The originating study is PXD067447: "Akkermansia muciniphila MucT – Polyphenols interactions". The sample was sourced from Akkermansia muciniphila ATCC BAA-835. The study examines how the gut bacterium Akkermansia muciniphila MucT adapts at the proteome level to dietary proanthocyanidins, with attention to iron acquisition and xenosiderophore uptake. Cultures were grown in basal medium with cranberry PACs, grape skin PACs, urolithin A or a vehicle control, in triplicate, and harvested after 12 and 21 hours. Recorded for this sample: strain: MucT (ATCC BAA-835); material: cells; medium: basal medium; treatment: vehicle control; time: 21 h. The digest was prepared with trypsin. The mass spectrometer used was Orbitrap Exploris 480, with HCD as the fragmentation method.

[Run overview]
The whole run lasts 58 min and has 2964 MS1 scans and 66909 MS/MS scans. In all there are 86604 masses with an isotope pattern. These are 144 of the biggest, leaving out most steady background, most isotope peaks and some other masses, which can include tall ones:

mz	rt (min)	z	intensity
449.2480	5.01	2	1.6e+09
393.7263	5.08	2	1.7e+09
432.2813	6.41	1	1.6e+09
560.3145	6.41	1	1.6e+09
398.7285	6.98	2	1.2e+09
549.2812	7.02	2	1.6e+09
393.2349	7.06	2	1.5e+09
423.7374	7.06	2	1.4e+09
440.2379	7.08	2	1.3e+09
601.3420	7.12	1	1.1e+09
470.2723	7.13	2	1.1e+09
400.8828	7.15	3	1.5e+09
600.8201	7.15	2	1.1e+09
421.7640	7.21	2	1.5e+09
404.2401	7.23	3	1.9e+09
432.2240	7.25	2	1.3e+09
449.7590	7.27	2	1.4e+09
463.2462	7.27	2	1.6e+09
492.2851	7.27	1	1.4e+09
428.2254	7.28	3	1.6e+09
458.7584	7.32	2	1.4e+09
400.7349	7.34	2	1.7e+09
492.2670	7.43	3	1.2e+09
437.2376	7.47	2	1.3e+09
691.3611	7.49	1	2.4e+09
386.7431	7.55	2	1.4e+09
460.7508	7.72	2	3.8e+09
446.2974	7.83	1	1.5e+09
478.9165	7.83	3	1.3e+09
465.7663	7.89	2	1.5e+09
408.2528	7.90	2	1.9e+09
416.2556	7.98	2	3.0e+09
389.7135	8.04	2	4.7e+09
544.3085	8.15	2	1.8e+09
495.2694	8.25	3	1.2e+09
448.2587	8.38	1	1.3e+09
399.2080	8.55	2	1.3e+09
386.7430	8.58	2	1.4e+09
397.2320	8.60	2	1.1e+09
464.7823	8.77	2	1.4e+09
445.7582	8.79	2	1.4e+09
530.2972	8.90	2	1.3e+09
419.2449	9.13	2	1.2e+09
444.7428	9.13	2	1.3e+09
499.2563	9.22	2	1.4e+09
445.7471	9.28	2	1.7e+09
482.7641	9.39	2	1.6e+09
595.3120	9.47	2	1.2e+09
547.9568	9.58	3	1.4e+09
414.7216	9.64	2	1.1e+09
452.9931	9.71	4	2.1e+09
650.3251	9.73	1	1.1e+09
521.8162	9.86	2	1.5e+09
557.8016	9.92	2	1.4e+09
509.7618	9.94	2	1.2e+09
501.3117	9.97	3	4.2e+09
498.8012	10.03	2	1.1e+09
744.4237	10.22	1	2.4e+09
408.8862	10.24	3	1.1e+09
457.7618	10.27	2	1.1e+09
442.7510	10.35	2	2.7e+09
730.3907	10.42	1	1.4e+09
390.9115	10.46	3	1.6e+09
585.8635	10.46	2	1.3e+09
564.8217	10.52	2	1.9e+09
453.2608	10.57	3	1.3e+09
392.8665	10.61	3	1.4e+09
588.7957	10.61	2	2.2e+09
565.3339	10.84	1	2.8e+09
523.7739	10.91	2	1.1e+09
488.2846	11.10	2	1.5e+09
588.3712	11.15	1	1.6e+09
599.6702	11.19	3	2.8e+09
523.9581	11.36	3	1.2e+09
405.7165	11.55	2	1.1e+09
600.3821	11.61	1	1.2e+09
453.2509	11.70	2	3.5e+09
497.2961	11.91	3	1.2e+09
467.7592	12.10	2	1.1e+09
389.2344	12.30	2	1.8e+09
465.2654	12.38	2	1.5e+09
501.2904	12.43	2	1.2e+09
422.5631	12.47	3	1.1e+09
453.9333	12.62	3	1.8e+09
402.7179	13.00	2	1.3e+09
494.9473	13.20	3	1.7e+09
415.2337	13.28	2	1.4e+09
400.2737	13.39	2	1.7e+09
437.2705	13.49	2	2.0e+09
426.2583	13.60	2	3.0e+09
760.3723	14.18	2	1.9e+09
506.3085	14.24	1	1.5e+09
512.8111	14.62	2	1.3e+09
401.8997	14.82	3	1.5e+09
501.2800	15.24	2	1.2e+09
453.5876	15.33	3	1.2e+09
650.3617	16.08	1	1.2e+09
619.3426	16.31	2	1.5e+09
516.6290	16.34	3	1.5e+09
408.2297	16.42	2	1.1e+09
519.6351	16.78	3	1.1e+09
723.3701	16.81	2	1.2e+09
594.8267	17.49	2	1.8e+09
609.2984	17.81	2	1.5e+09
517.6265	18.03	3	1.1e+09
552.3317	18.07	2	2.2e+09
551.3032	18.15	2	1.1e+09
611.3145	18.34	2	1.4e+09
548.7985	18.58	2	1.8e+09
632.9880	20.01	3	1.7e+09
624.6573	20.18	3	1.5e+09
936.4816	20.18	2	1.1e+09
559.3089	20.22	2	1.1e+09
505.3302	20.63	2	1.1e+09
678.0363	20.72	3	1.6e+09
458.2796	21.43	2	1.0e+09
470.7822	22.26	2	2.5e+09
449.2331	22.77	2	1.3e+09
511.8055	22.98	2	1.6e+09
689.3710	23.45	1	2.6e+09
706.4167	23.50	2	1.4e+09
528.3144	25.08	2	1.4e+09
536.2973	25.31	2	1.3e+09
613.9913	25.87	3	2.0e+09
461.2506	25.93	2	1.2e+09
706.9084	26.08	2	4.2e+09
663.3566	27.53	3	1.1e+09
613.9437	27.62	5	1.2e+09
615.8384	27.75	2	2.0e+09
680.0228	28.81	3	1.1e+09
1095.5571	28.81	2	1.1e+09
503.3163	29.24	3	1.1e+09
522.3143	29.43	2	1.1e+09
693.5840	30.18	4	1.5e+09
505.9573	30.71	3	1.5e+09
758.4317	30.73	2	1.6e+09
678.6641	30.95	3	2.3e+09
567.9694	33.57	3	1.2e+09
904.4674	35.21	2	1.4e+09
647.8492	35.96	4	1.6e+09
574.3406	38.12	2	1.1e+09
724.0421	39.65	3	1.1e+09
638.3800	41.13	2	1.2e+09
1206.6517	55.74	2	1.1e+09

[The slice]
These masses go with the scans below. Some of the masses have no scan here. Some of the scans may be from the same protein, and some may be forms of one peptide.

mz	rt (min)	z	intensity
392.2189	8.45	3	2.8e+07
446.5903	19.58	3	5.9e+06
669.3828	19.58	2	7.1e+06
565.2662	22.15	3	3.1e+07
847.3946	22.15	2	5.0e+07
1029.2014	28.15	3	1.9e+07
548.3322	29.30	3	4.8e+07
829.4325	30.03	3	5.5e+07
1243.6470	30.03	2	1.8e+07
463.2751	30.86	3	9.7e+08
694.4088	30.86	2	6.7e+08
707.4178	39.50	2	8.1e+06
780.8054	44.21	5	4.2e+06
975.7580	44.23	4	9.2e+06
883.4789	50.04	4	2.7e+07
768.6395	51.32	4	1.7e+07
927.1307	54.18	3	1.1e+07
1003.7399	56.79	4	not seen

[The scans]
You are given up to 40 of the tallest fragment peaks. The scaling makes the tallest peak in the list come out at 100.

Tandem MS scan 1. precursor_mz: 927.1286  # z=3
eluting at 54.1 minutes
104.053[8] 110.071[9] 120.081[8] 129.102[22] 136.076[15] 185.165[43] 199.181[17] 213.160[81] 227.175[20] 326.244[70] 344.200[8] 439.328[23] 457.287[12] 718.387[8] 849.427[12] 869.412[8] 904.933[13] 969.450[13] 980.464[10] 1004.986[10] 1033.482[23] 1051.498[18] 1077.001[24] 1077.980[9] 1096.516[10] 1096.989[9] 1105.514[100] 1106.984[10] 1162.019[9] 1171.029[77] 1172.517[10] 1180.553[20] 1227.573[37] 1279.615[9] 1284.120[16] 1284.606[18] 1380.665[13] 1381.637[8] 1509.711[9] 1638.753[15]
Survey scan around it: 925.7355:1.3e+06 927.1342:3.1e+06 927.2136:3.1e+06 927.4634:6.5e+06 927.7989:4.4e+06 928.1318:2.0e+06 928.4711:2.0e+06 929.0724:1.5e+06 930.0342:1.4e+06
Best candidate: VIILMGSGAEAVEETVEAMMTRENAK
Conf.: firm
Protein: Pyruvate flavodoxin/ferredoxin oxidoreductase domain protein (Amuc_0799, B2UQ98)
Assignments: imm M at 104.053, y1-H2O at 129.102, a2 at 185.165, int. II-CO at 199.181, b2 at 213.160, int. II at 227.175, b3 at 326.244, b4 at 439.328, y6 at 718.387, y7 at 849.427, y15 2+ at 869.412, y16 2+ at 904.933, y17 2+ at 969.450, y8 at 980.464, y18 2+ at 1004.986, y19 2+ at 1033.482, y9 at 1051.498, y20 2+ at 1077.001, y21-H2O 2+ at 1096.516, y21-NH3 2+ at 1096.989, y21 2+ at 1105.514, y22-H2O 2+ at 1162.019, y22 2+ at 1171.029, y10 at 1180.553, y23 2+ at 1227.573, y11 at 1279.615, y24 2+ at 1284.120, y12 at 1380.665, y13 at 1509.711, y14 at 1638.753

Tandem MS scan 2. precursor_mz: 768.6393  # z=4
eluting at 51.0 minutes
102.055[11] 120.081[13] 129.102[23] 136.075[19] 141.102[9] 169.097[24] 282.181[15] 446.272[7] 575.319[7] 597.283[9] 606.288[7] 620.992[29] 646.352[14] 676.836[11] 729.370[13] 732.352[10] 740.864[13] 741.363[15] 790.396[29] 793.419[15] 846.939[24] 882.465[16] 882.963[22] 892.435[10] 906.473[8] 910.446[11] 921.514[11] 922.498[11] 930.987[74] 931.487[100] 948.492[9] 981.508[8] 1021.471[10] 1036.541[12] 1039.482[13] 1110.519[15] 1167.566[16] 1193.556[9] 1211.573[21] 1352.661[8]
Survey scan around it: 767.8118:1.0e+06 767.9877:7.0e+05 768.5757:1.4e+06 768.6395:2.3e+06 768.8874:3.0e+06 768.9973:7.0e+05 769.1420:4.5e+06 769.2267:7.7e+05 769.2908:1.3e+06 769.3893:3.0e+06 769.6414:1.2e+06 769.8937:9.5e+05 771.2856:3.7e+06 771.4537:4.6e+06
Best candidate: ETVNRFYEATPAIVQNAMDKFAELTGR
Conf.: firm
Protein: Pyruvate flavodoxin/ferredoxin oxidoreductase domain protein (Amuc_0799, B2UQ98)
Assignments: a1 at 102.055, imm F at 120.081, imm Y at 136.075, int. PA-CO at 141.102, int. PA at 169.097, int. PAI at 282.181, y4 at 446.272, y5 at 575.319, b10-H2O 2+ at 597.283, b10 2+ at 606.288, y17 3+ at 620.992, y6 at 646.352, y12 2+ at 676.836, b6-H2O at 729.370, y13-NH3 2+ at 732.352, y13 2+ at 740.864, y13 2+ iso1 at 741.363, y14 2+ at 790.396, y7 at 793.419, y15 2+ at 846.939, y16 2+ at 882.465, y16 2+ iso1 at 882.963, b7-H2O at 892.435, b7 at 910.446, y8 at 921.514, y17 2+ at 930.987, y17 2+ iso1 at 931.487, y18 2+ at 981.508, b8-H2O at 1021.471, y9 at 1036.541, b8 at 1039.482, b9 at 1110.519, b10-H2O at 1193.556, b10 at 1211.573, y12 at 1352.661

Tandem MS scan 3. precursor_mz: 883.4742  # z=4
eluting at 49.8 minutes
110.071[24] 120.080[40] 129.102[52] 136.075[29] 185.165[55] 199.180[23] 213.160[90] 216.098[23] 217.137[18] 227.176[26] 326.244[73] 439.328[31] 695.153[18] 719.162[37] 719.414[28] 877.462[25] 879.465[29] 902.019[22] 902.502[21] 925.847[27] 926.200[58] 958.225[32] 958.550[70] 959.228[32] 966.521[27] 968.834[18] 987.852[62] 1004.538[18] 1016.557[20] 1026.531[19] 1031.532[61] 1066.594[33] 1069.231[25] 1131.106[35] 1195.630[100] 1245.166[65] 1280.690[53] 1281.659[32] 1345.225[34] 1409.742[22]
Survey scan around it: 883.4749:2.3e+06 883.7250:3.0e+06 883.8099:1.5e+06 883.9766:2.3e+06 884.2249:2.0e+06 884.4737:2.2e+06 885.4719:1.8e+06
Against scan 1, the neutral mass is about 751.50 Da heavier. Recurring here: that scan's b2, b3 and b4. Shifted by that mass, divided by the ion's charge: that scan's y15 2+ to 1245.166 (y22 2+ here), y16 2+ to 1280.690 (y23 2+ here), y17 2+ to 1345.225 (y24 2+ here).
Best candidate: VIILMGSGAEAVEETVEAMMTRENAKVGVLKVR
Conf.: good
Protein: Pyruvate flavodoxin/ferredoxin oxidoreductase domain protein (Amuc_0799, B2UQ98)
Assignments: a2 at 185.165, int. II-CO at 199.180, b2 at 213.160, int. SGA at 216.098, int. II at 227.176, b3 at 326.244, b4 at 439.328, y16 2+ at 902.019, y17 2+ at 966.521, y27 3+ at 968.834, y28 3+ at 987.852, y29 3+ at 1031.532, y19 2+ at 1066.594, y30 3+ at 1069.231, y20 2+ at 1131.106, y21 2+ at 1195.630, y22 2+ at 1245.166, y23 2+ at 1280.690, y24 2+ at 1345.225

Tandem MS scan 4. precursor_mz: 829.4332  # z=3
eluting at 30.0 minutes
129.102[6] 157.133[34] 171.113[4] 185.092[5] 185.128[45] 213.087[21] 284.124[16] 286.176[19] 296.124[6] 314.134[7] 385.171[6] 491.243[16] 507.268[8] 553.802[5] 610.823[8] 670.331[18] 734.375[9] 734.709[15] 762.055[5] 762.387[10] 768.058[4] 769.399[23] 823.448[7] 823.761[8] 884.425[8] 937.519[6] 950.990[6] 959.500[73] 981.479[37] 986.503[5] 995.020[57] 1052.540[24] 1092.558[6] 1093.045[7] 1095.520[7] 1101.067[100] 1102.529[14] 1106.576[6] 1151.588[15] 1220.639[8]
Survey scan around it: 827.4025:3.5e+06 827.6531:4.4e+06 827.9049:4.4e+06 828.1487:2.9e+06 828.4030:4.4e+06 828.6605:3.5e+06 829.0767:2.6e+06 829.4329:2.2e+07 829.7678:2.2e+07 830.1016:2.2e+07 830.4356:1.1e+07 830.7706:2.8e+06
Best candidate: ALTPDAPVLRGTAQNPDVYFQGR
Conf.: firm
Protein: Pyruvate flavodoxin/ferredoxin oxidoreductase domain protein (Amuc_0799, B2UQ98)
Assignments: a2 at 157.133, int. PD-CO at 185.092, b2 at 185.128, int. PD at 213.087, int. PDA at 284.124, b3 at 286.176, int. TPD-H2O at 296.124, int. TPD at 314.134, int. TPDA at 385.171, y8 2+ at 491.243, y4 at 507.268, y5 at 670.331, y20 3+ at 734.375, y20 3+ iso1 at 734.709, y21 3+ at 768.058, y6 at 769.399, p-NH3 3+ at 823.761, y7 at 884.425, y17-NH3 2+ at 950.990, y17 2+ at 959.500, y8 at 981.479, y18-NH3 2+ at 986.503, y18 2+ at 995.020, y19 2+ at 1052.540, y9 at 1095.520, y20 2+ at 1101.067, y21 2+ at 1151.588

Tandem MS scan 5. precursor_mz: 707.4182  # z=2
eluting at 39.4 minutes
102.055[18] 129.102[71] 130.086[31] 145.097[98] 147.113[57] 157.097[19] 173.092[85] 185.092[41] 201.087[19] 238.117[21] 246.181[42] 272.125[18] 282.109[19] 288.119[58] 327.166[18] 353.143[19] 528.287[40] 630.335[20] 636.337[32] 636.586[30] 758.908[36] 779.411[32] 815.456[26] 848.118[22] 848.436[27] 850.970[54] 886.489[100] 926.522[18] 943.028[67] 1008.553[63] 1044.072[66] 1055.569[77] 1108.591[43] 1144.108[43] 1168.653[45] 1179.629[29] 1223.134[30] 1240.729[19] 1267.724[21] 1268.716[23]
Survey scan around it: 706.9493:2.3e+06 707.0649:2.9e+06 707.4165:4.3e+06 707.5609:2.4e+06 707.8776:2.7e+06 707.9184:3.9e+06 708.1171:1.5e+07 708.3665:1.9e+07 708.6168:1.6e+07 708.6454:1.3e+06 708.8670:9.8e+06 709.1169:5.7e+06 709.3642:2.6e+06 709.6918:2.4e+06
Best candidate: none found

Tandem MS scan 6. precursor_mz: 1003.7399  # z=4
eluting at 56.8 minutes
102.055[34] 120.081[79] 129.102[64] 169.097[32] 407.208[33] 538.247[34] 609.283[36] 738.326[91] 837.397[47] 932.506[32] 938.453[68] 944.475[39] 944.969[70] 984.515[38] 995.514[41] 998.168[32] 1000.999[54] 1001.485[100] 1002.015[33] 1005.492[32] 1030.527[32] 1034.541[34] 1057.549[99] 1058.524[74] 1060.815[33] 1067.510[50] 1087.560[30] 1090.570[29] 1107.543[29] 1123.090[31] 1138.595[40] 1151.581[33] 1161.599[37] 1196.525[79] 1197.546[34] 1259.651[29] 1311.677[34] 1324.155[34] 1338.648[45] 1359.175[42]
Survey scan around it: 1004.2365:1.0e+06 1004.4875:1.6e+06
Best candidate: SYHLVDYTGAPDAERVIILMGSGAEAVEETVEAMMTR
Conf.: good
Protein: Pyruvate flavodoxin/ferredoxin oxidoreductase domain protein (Amuc_0799, B2UQ98)
Assignments: imm E at 102.055, y3 at 407.208, y4 at 538.247, y5 at 609.283, y6 at 738.326, y7 at 837.397, y8 at 938.453, b17 2+ at 944.475, b17 2+ iso1 at 944.969, b18 2+ at 1000.999, b19 2+ at 1057.549, b20 2+ at 1123.090, b21 2+ at 1151.581, y10 at 1196.525, y25-NH3 2+ at 1338.648, b26 2+ at 1359.175

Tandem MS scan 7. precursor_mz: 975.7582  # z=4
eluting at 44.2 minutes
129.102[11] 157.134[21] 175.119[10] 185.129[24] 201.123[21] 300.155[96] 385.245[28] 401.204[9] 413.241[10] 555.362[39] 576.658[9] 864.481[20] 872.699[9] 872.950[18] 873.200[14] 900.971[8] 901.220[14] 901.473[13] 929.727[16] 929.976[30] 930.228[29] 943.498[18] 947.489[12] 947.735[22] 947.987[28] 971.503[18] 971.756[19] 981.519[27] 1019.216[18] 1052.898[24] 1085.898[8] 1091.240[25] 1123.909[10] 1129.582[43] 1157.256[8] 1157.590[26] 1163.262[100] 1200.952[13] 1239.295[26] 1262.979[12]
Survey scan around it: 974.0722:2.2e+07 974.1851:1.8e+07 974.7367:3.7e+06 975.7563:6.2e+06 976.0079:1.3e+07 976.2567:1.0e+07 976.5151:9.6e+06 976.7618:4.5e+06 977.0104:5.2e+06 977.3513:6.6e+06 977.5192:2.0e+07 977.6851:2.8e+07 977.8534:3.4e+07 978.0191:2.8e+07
Best candidate: IADITDDTLNGMIKQEWLDSFRERALTPDAPVLR
Conf.: good
Protein: Pyruvate flavodoxin/ferredoxin oxidoreductase domain protein (Amuc_0799, B2UQ98)
Assignments: a2 at 157.134, y1 at 175.119, b2 at 185.129, b3 at 300.155, a4 at 385.245, int. ADIT at 401.204, b4 at 413.241, y5 at 555.362, y15 3+ at 576.658, y15 2+ at 864.481, y31 4+ at 900.971, y31 4+ iso1 at 901.220, y31 4+ iso2 at 901.473, y32 4+ at 929.727, y32 4+ iso1 at 929.976, y32 4+ iso2 at 930.228, y24 3+ at 943.498, y33 4+ at 947.489, y33 4+ iso1 at 947.735, y33 4+ iso2 at 947.987, p-NH3 4+ at 971.503, p-NH3 4+ iso1 at 971.756, y25 3+ at 981.519, y26 3+ at 1019.216, y27 3+ at 1052.898, y28 3+ at 1091.240, y29 3+ at 1129.582, y30 3+ at 1163.262, y31 3+ at 1200.952, y32 3+ at 1239.295, y33 3+ at 1262.979

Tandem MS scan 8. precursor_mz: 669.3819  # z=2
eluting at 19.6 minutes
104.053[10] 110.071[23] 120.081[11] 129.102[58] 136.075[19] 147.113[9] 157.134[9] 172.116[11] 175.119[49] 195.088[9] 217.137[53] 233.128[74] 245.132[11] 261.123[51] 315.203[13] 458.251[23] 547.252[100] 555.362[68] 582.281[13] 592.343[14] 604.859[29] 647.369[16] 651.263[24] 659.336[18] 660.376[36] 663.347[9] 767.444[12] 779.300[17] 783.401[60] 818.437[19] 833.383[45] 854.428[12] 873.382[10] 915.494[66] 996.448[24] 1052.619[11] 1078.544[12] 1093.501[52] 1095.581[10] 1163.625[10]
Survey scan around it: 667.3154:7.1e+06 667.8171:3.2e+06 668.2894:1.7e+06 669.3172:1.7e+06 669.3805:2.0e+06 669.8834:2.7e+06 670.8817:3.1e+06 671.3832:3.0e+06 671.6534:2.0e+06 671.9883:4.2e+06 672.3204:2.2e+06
Best candidate: ERALTPDAPVLR
Conf.: firm
Protein: Pyruvate flavodoxin/ferredoxin oxidoreductase domain protein (Amuc_0799, B2UQ98)
Assignments: y1 at 175.119, y5 at 555.362, y11 2+ at 604.859, p-H2O 2+ at 660.376, y7 at 767.444, b7 at 783.401, b8 at 854.428, y10 at 1052.619

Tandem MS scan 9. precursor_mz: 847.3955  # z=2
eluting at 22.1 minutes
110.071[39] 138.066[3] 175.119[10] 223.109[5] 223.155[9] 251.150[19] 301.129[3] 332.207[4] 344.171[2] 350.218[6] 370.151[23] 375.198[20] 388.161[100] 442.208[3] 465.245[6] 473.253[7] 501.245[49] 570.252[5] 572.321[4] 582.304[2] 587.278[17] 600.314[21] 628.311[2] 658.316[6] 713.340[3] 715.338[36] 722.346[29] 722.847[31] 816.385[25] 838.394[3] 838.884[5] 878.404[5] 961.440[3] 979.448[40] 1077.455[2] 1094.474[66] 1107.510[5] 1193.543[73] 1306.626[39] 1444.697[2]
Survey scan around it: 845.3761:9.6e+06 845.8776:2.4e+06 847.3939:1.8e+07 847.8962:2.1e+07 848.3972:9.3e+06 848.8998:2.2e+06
Best candidate: SYHLVDYTGAPDAER
Conf.: firm
Protein: Pyruvate flavodoxin/ferredoxin oxidoreductase domain protein (Amuc_0799, B2UQ98)
Assignments: imm H at 110.071, y1 at 175.119, a2 at 223.109, int. HL-CO at 223.155, int. HL at 251.150, int. YH at 301.129, int. HLV at 350.218, b3-H2O at 370.151, y3 at 375.198, b3 at 388.161, int. HLVD at 465.245, a4 at 473.253, b4 at 501.245, y5-NH3 at 570.252, a5 at 572.321, b5-H2O at 582.304, y5 at 587.278, b5 at 600.314, y6 at 658.316, y13-H2O 2+ at 713.340, b6 at 715.338, y13 2+ at 722.346, y13 2+ iso1 at 722.847, y8 at 816.385, p-H2O 2+ at 838.394, p-NH3 2+ at 838.884, b7 at 878.404, b8-H2O at 961.440, b8 at 979.448, y10-NH3 at 1077.455, y10 at 1094.474, b10 at 1107.510, y11 at 1193.543, y12 at 1306.626

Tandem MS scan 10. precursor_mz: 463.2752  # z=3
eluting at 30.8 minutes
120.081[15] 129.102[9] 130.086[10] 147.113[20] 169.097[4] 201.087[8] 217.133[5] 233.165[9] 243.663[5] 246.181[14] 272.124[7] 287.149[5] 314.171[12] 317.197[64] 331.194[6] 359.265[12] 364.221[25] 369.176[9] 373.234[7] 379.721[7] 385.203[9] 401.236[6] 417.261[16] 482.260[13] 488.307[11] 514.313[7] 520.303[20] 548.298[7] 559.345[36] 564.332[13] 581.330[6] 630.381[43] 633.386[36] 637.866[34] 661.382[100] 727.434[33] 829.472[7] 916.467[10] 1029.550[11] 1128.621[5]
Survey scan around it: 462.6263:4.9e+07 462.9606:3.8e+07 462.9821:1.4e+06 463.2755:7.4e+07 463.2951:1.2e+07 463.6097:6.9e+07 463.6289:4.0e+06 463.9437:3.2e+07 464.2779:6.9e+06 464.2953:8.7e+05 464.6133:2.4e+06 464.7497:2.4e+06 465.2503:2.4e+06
Best candidate: LFRPFPAAELVK
Conf.: firm
Protein: Pyruvate flavodoxin/ferredoxin oxidoreductase domain protein (Amuc_0799, B2UQ98)
Assignments: imm F at 120.081, y1-H2O at 129.102, y1-NH3 at 130.086, y1 at 147.113, int. PA at 169.097, int. AE at 201.087, a2 at 233.165, y2 at 246.181, int. AAE at 272.124, int. AEL at 314.171, b5 2+ at 331.194, y3 at 359.265, y7 2+ at 364.221, int. PAAE at 369.176, b6 2+ at 379.721, b3 at 417.261, int. PAAEL at 482.260, y4 at 488.307, b4 at 514.313, int. FRPF at 548.298, y5 at 559.345, y10 2+ at 564.332, int. PAAELV at 581.330, y6 at 630.381, a5 at 633.386, y11 2+ at 637.866, b5 at 661.382, y7 at 727.434, b7 at 829.472, b9 at 1029.550

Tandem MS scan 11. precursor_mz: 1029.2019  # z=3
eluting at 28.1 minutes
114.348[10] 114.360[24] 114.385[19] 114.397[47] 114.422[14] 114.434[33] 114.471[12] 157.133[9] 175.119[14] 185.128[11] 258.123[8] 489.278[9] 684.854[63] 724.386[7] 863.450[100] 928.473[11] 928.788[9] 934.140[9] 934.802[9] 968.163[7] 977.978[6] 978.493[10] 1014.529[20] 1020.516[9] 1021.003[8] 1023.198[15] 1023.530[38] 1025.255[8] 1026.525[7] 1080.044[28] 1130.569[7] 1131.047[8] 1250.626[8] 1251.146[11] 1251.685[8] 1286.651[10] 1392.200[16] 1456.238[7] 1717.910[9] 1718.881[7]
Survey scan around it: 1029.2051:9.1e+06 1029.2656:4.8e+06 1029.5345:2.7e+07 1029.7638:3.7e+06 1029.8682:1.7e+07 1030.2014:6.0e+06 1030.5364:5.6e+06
Best candidate: ALTPDAPVLRGTAQNPDVYFQGRETVNR
Conf.: tentative
Protein: Pyruvate flavodoxin/ferredoxin oxidoreductase domain protein (Amuc_0799, B2UQ98), if the peptide is right
Assignments: a2 at 157.133, y1 at 175.119, b2 at 185.128, y4 at 489.278, y11 2+ at 684.854, y25 3+ at 934.140, p-H2O 3+ at 1023.198, p-NH3 3+ at 1023.530, y25-NH3 2+ at 1392.200, b27 2+ at 1456.238

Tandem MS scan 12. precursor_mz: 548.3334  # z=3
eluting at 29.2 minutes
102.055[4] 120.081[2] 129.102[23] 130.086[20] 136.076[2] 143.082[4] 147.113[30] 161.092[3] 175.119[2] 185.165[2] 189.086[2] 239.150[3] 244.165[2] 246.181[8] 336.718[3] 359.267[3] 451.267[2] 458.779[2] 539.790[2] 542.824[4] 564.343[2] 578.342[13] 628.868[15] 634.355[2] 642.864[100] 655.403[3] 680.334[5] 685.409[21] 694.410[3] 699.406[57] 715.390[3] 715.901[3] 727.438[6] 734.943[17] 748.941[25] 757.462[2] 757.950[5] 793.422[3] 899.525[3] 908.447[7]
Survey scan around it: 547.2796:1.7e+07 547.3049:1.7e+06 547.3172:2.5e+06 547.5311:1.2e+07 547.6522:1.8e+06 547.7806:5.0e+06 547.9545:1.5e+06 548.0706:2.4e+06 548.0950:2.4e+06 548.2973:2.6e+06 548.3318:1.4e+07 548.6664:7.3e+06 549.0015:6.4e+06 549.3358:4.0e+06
Against scan 10, this peptide measures about 255.17 Da heavier. Shared peaks include scan 10's y1, y2, y3 and y7. Shifted by that mass, divided by the ion's charge: scan 10's b5 2+ to 458.779 (b7 2+ here).
Best candidate: VRLFRPFPAAELVK
Conf.: firm
Protein: Pyruvate flavodoxin/ferredoxin oxidoreductase domain protein (Amuc_0799, B2UQ98)
Assignments: imm E at 102.055, b2-NH3 2+ at 120.081, y1-H2O at 129.102, y1-NH3 at 130.086, int. AA at 143.082, y1 at 147.113, b2-NH3 at 239.150, y2 at 246.181, b5 2+ at 336.718, y3 at 359.267, b7 2+ at 458.779, b9 2+ at 542.824, b10 2+ at 578.342, b11-NH3 2+ at 634.355, b11 2+ at 642.864, b5-NH3 at 655.403, y12-H2O 2+ at 685.409, y12 2+ at 694.410, b12 2+ at 699.406, y7 at 727.438, b13 2+ at 748.941, b7-NH3 at 899.525

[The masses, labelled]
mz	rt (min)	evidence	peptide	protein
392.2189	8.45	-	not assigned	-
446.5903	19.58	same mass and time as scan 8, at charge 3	ERALTPDAPVLR	Pyruvate flavodoxin/ferredoxin oxidoreductase domain protein (B2UQ98)
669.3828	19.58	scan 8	ERALTPDAPVLR	Pyruvate flavodoxin/ferredoxin oxidoreductase domain protein (B2UQ98)
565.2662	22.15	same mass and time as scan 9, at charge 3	SYHLVDYTGAPDAER	Pyruvate flavodoxin/ferredoxin oxidoreductase domain protein (B2UQ98)
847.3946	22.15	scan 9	SYHLVDYTGAPDAER	Pyruvate flavodoxin/ferredoxin oxidoreductase domain protein (B2UQ98)
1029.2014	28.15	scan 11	ALTPDAPVLRGTAQNPDVYFQGRETVNR (uncertain)	Pyruvate flavodoxin/ferredoxin oxidoreductase domain protein (B2UQ98), if the peptide is right
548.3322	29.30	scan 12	VRLFRPFPAAELVK	Pyruvate flavodoxin/ferredoxin oxidoreductase domain protein (B2UQ98)
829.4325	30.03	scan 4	ALTPDAPVLRGTAQNPDVYFQGR	Pyruvate flavodoxin/ferredoxin oxidoreductase domain protein (B2UQ98)
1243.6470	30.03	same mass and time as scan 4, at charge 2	ALTPDAPVLRGTAQNPDVYFQGR	Pyruvate flavodoxin/ferredoxin oxidoreductase domain protein (B2UQ98)
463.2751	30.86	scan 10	LFRPFPAAELVK	Pyruvate flavodoxin/ferredoxin oxidoreductase domain protein (B2UQ98)
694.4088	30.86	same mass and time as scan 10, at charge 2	LFRPFPAAELVK	Pyruvate flavodoxin/ferredoxin oxidoreductase domain protein (B2UQ98)
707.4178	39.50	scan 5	not assigned	-
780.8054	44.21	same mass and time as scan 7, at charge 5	IADITDDTLNGMIKQEWLDSFRERALTPDAPVLR	Pyruvate flavodoxin/ferredoxin oxidoreductase domain protein (B2UQ98)
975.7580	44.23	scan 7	IADITDDTLNGMIKQEWLDSFRERALTPDAPVLR	Pyruvate flavodoxin/ferredoxin oxidoreductase domain protein (B2UQ98)
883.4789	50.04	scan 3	VIILMGSGAEAVEETVEAMMTRENAKVGVLKVR	Pyruvate flavodoxin/ferredoxin oxidoreductase domain protein (B2UQ98)
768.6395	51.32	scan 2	ETVNRFYEATPAIVQNAMDKFAELTGR	Pyruvate flavodoxin/ferredoxin oxidoreductase domain protein (B2UQ98)
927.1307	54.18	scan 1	VIILMGSGAEAVEETVEAMMTRENAK	Pyruvate flavodoxin/ferredoxin oxidoreductase domain protein (B2UQ98)
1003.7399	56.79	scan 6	SYHLVDYTGAPDAERVIILMGSGAEAVEETVEAMMTR	Pyruvate flavodoxin/ferredoxin oxidoreductase domain protein (B2UQ98)

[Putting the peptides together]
- Scans 1, 2, 3, 4, 6, 7, 8, 9, 10 and 12: 10 peptides of Pyruvate flavodoxin/ferredoxin oxidoreductase domain protein (Amuc_0799, B2UQ98). These scans cover residues 187-320 of its 1192 residues. Scan 11 may belong here too.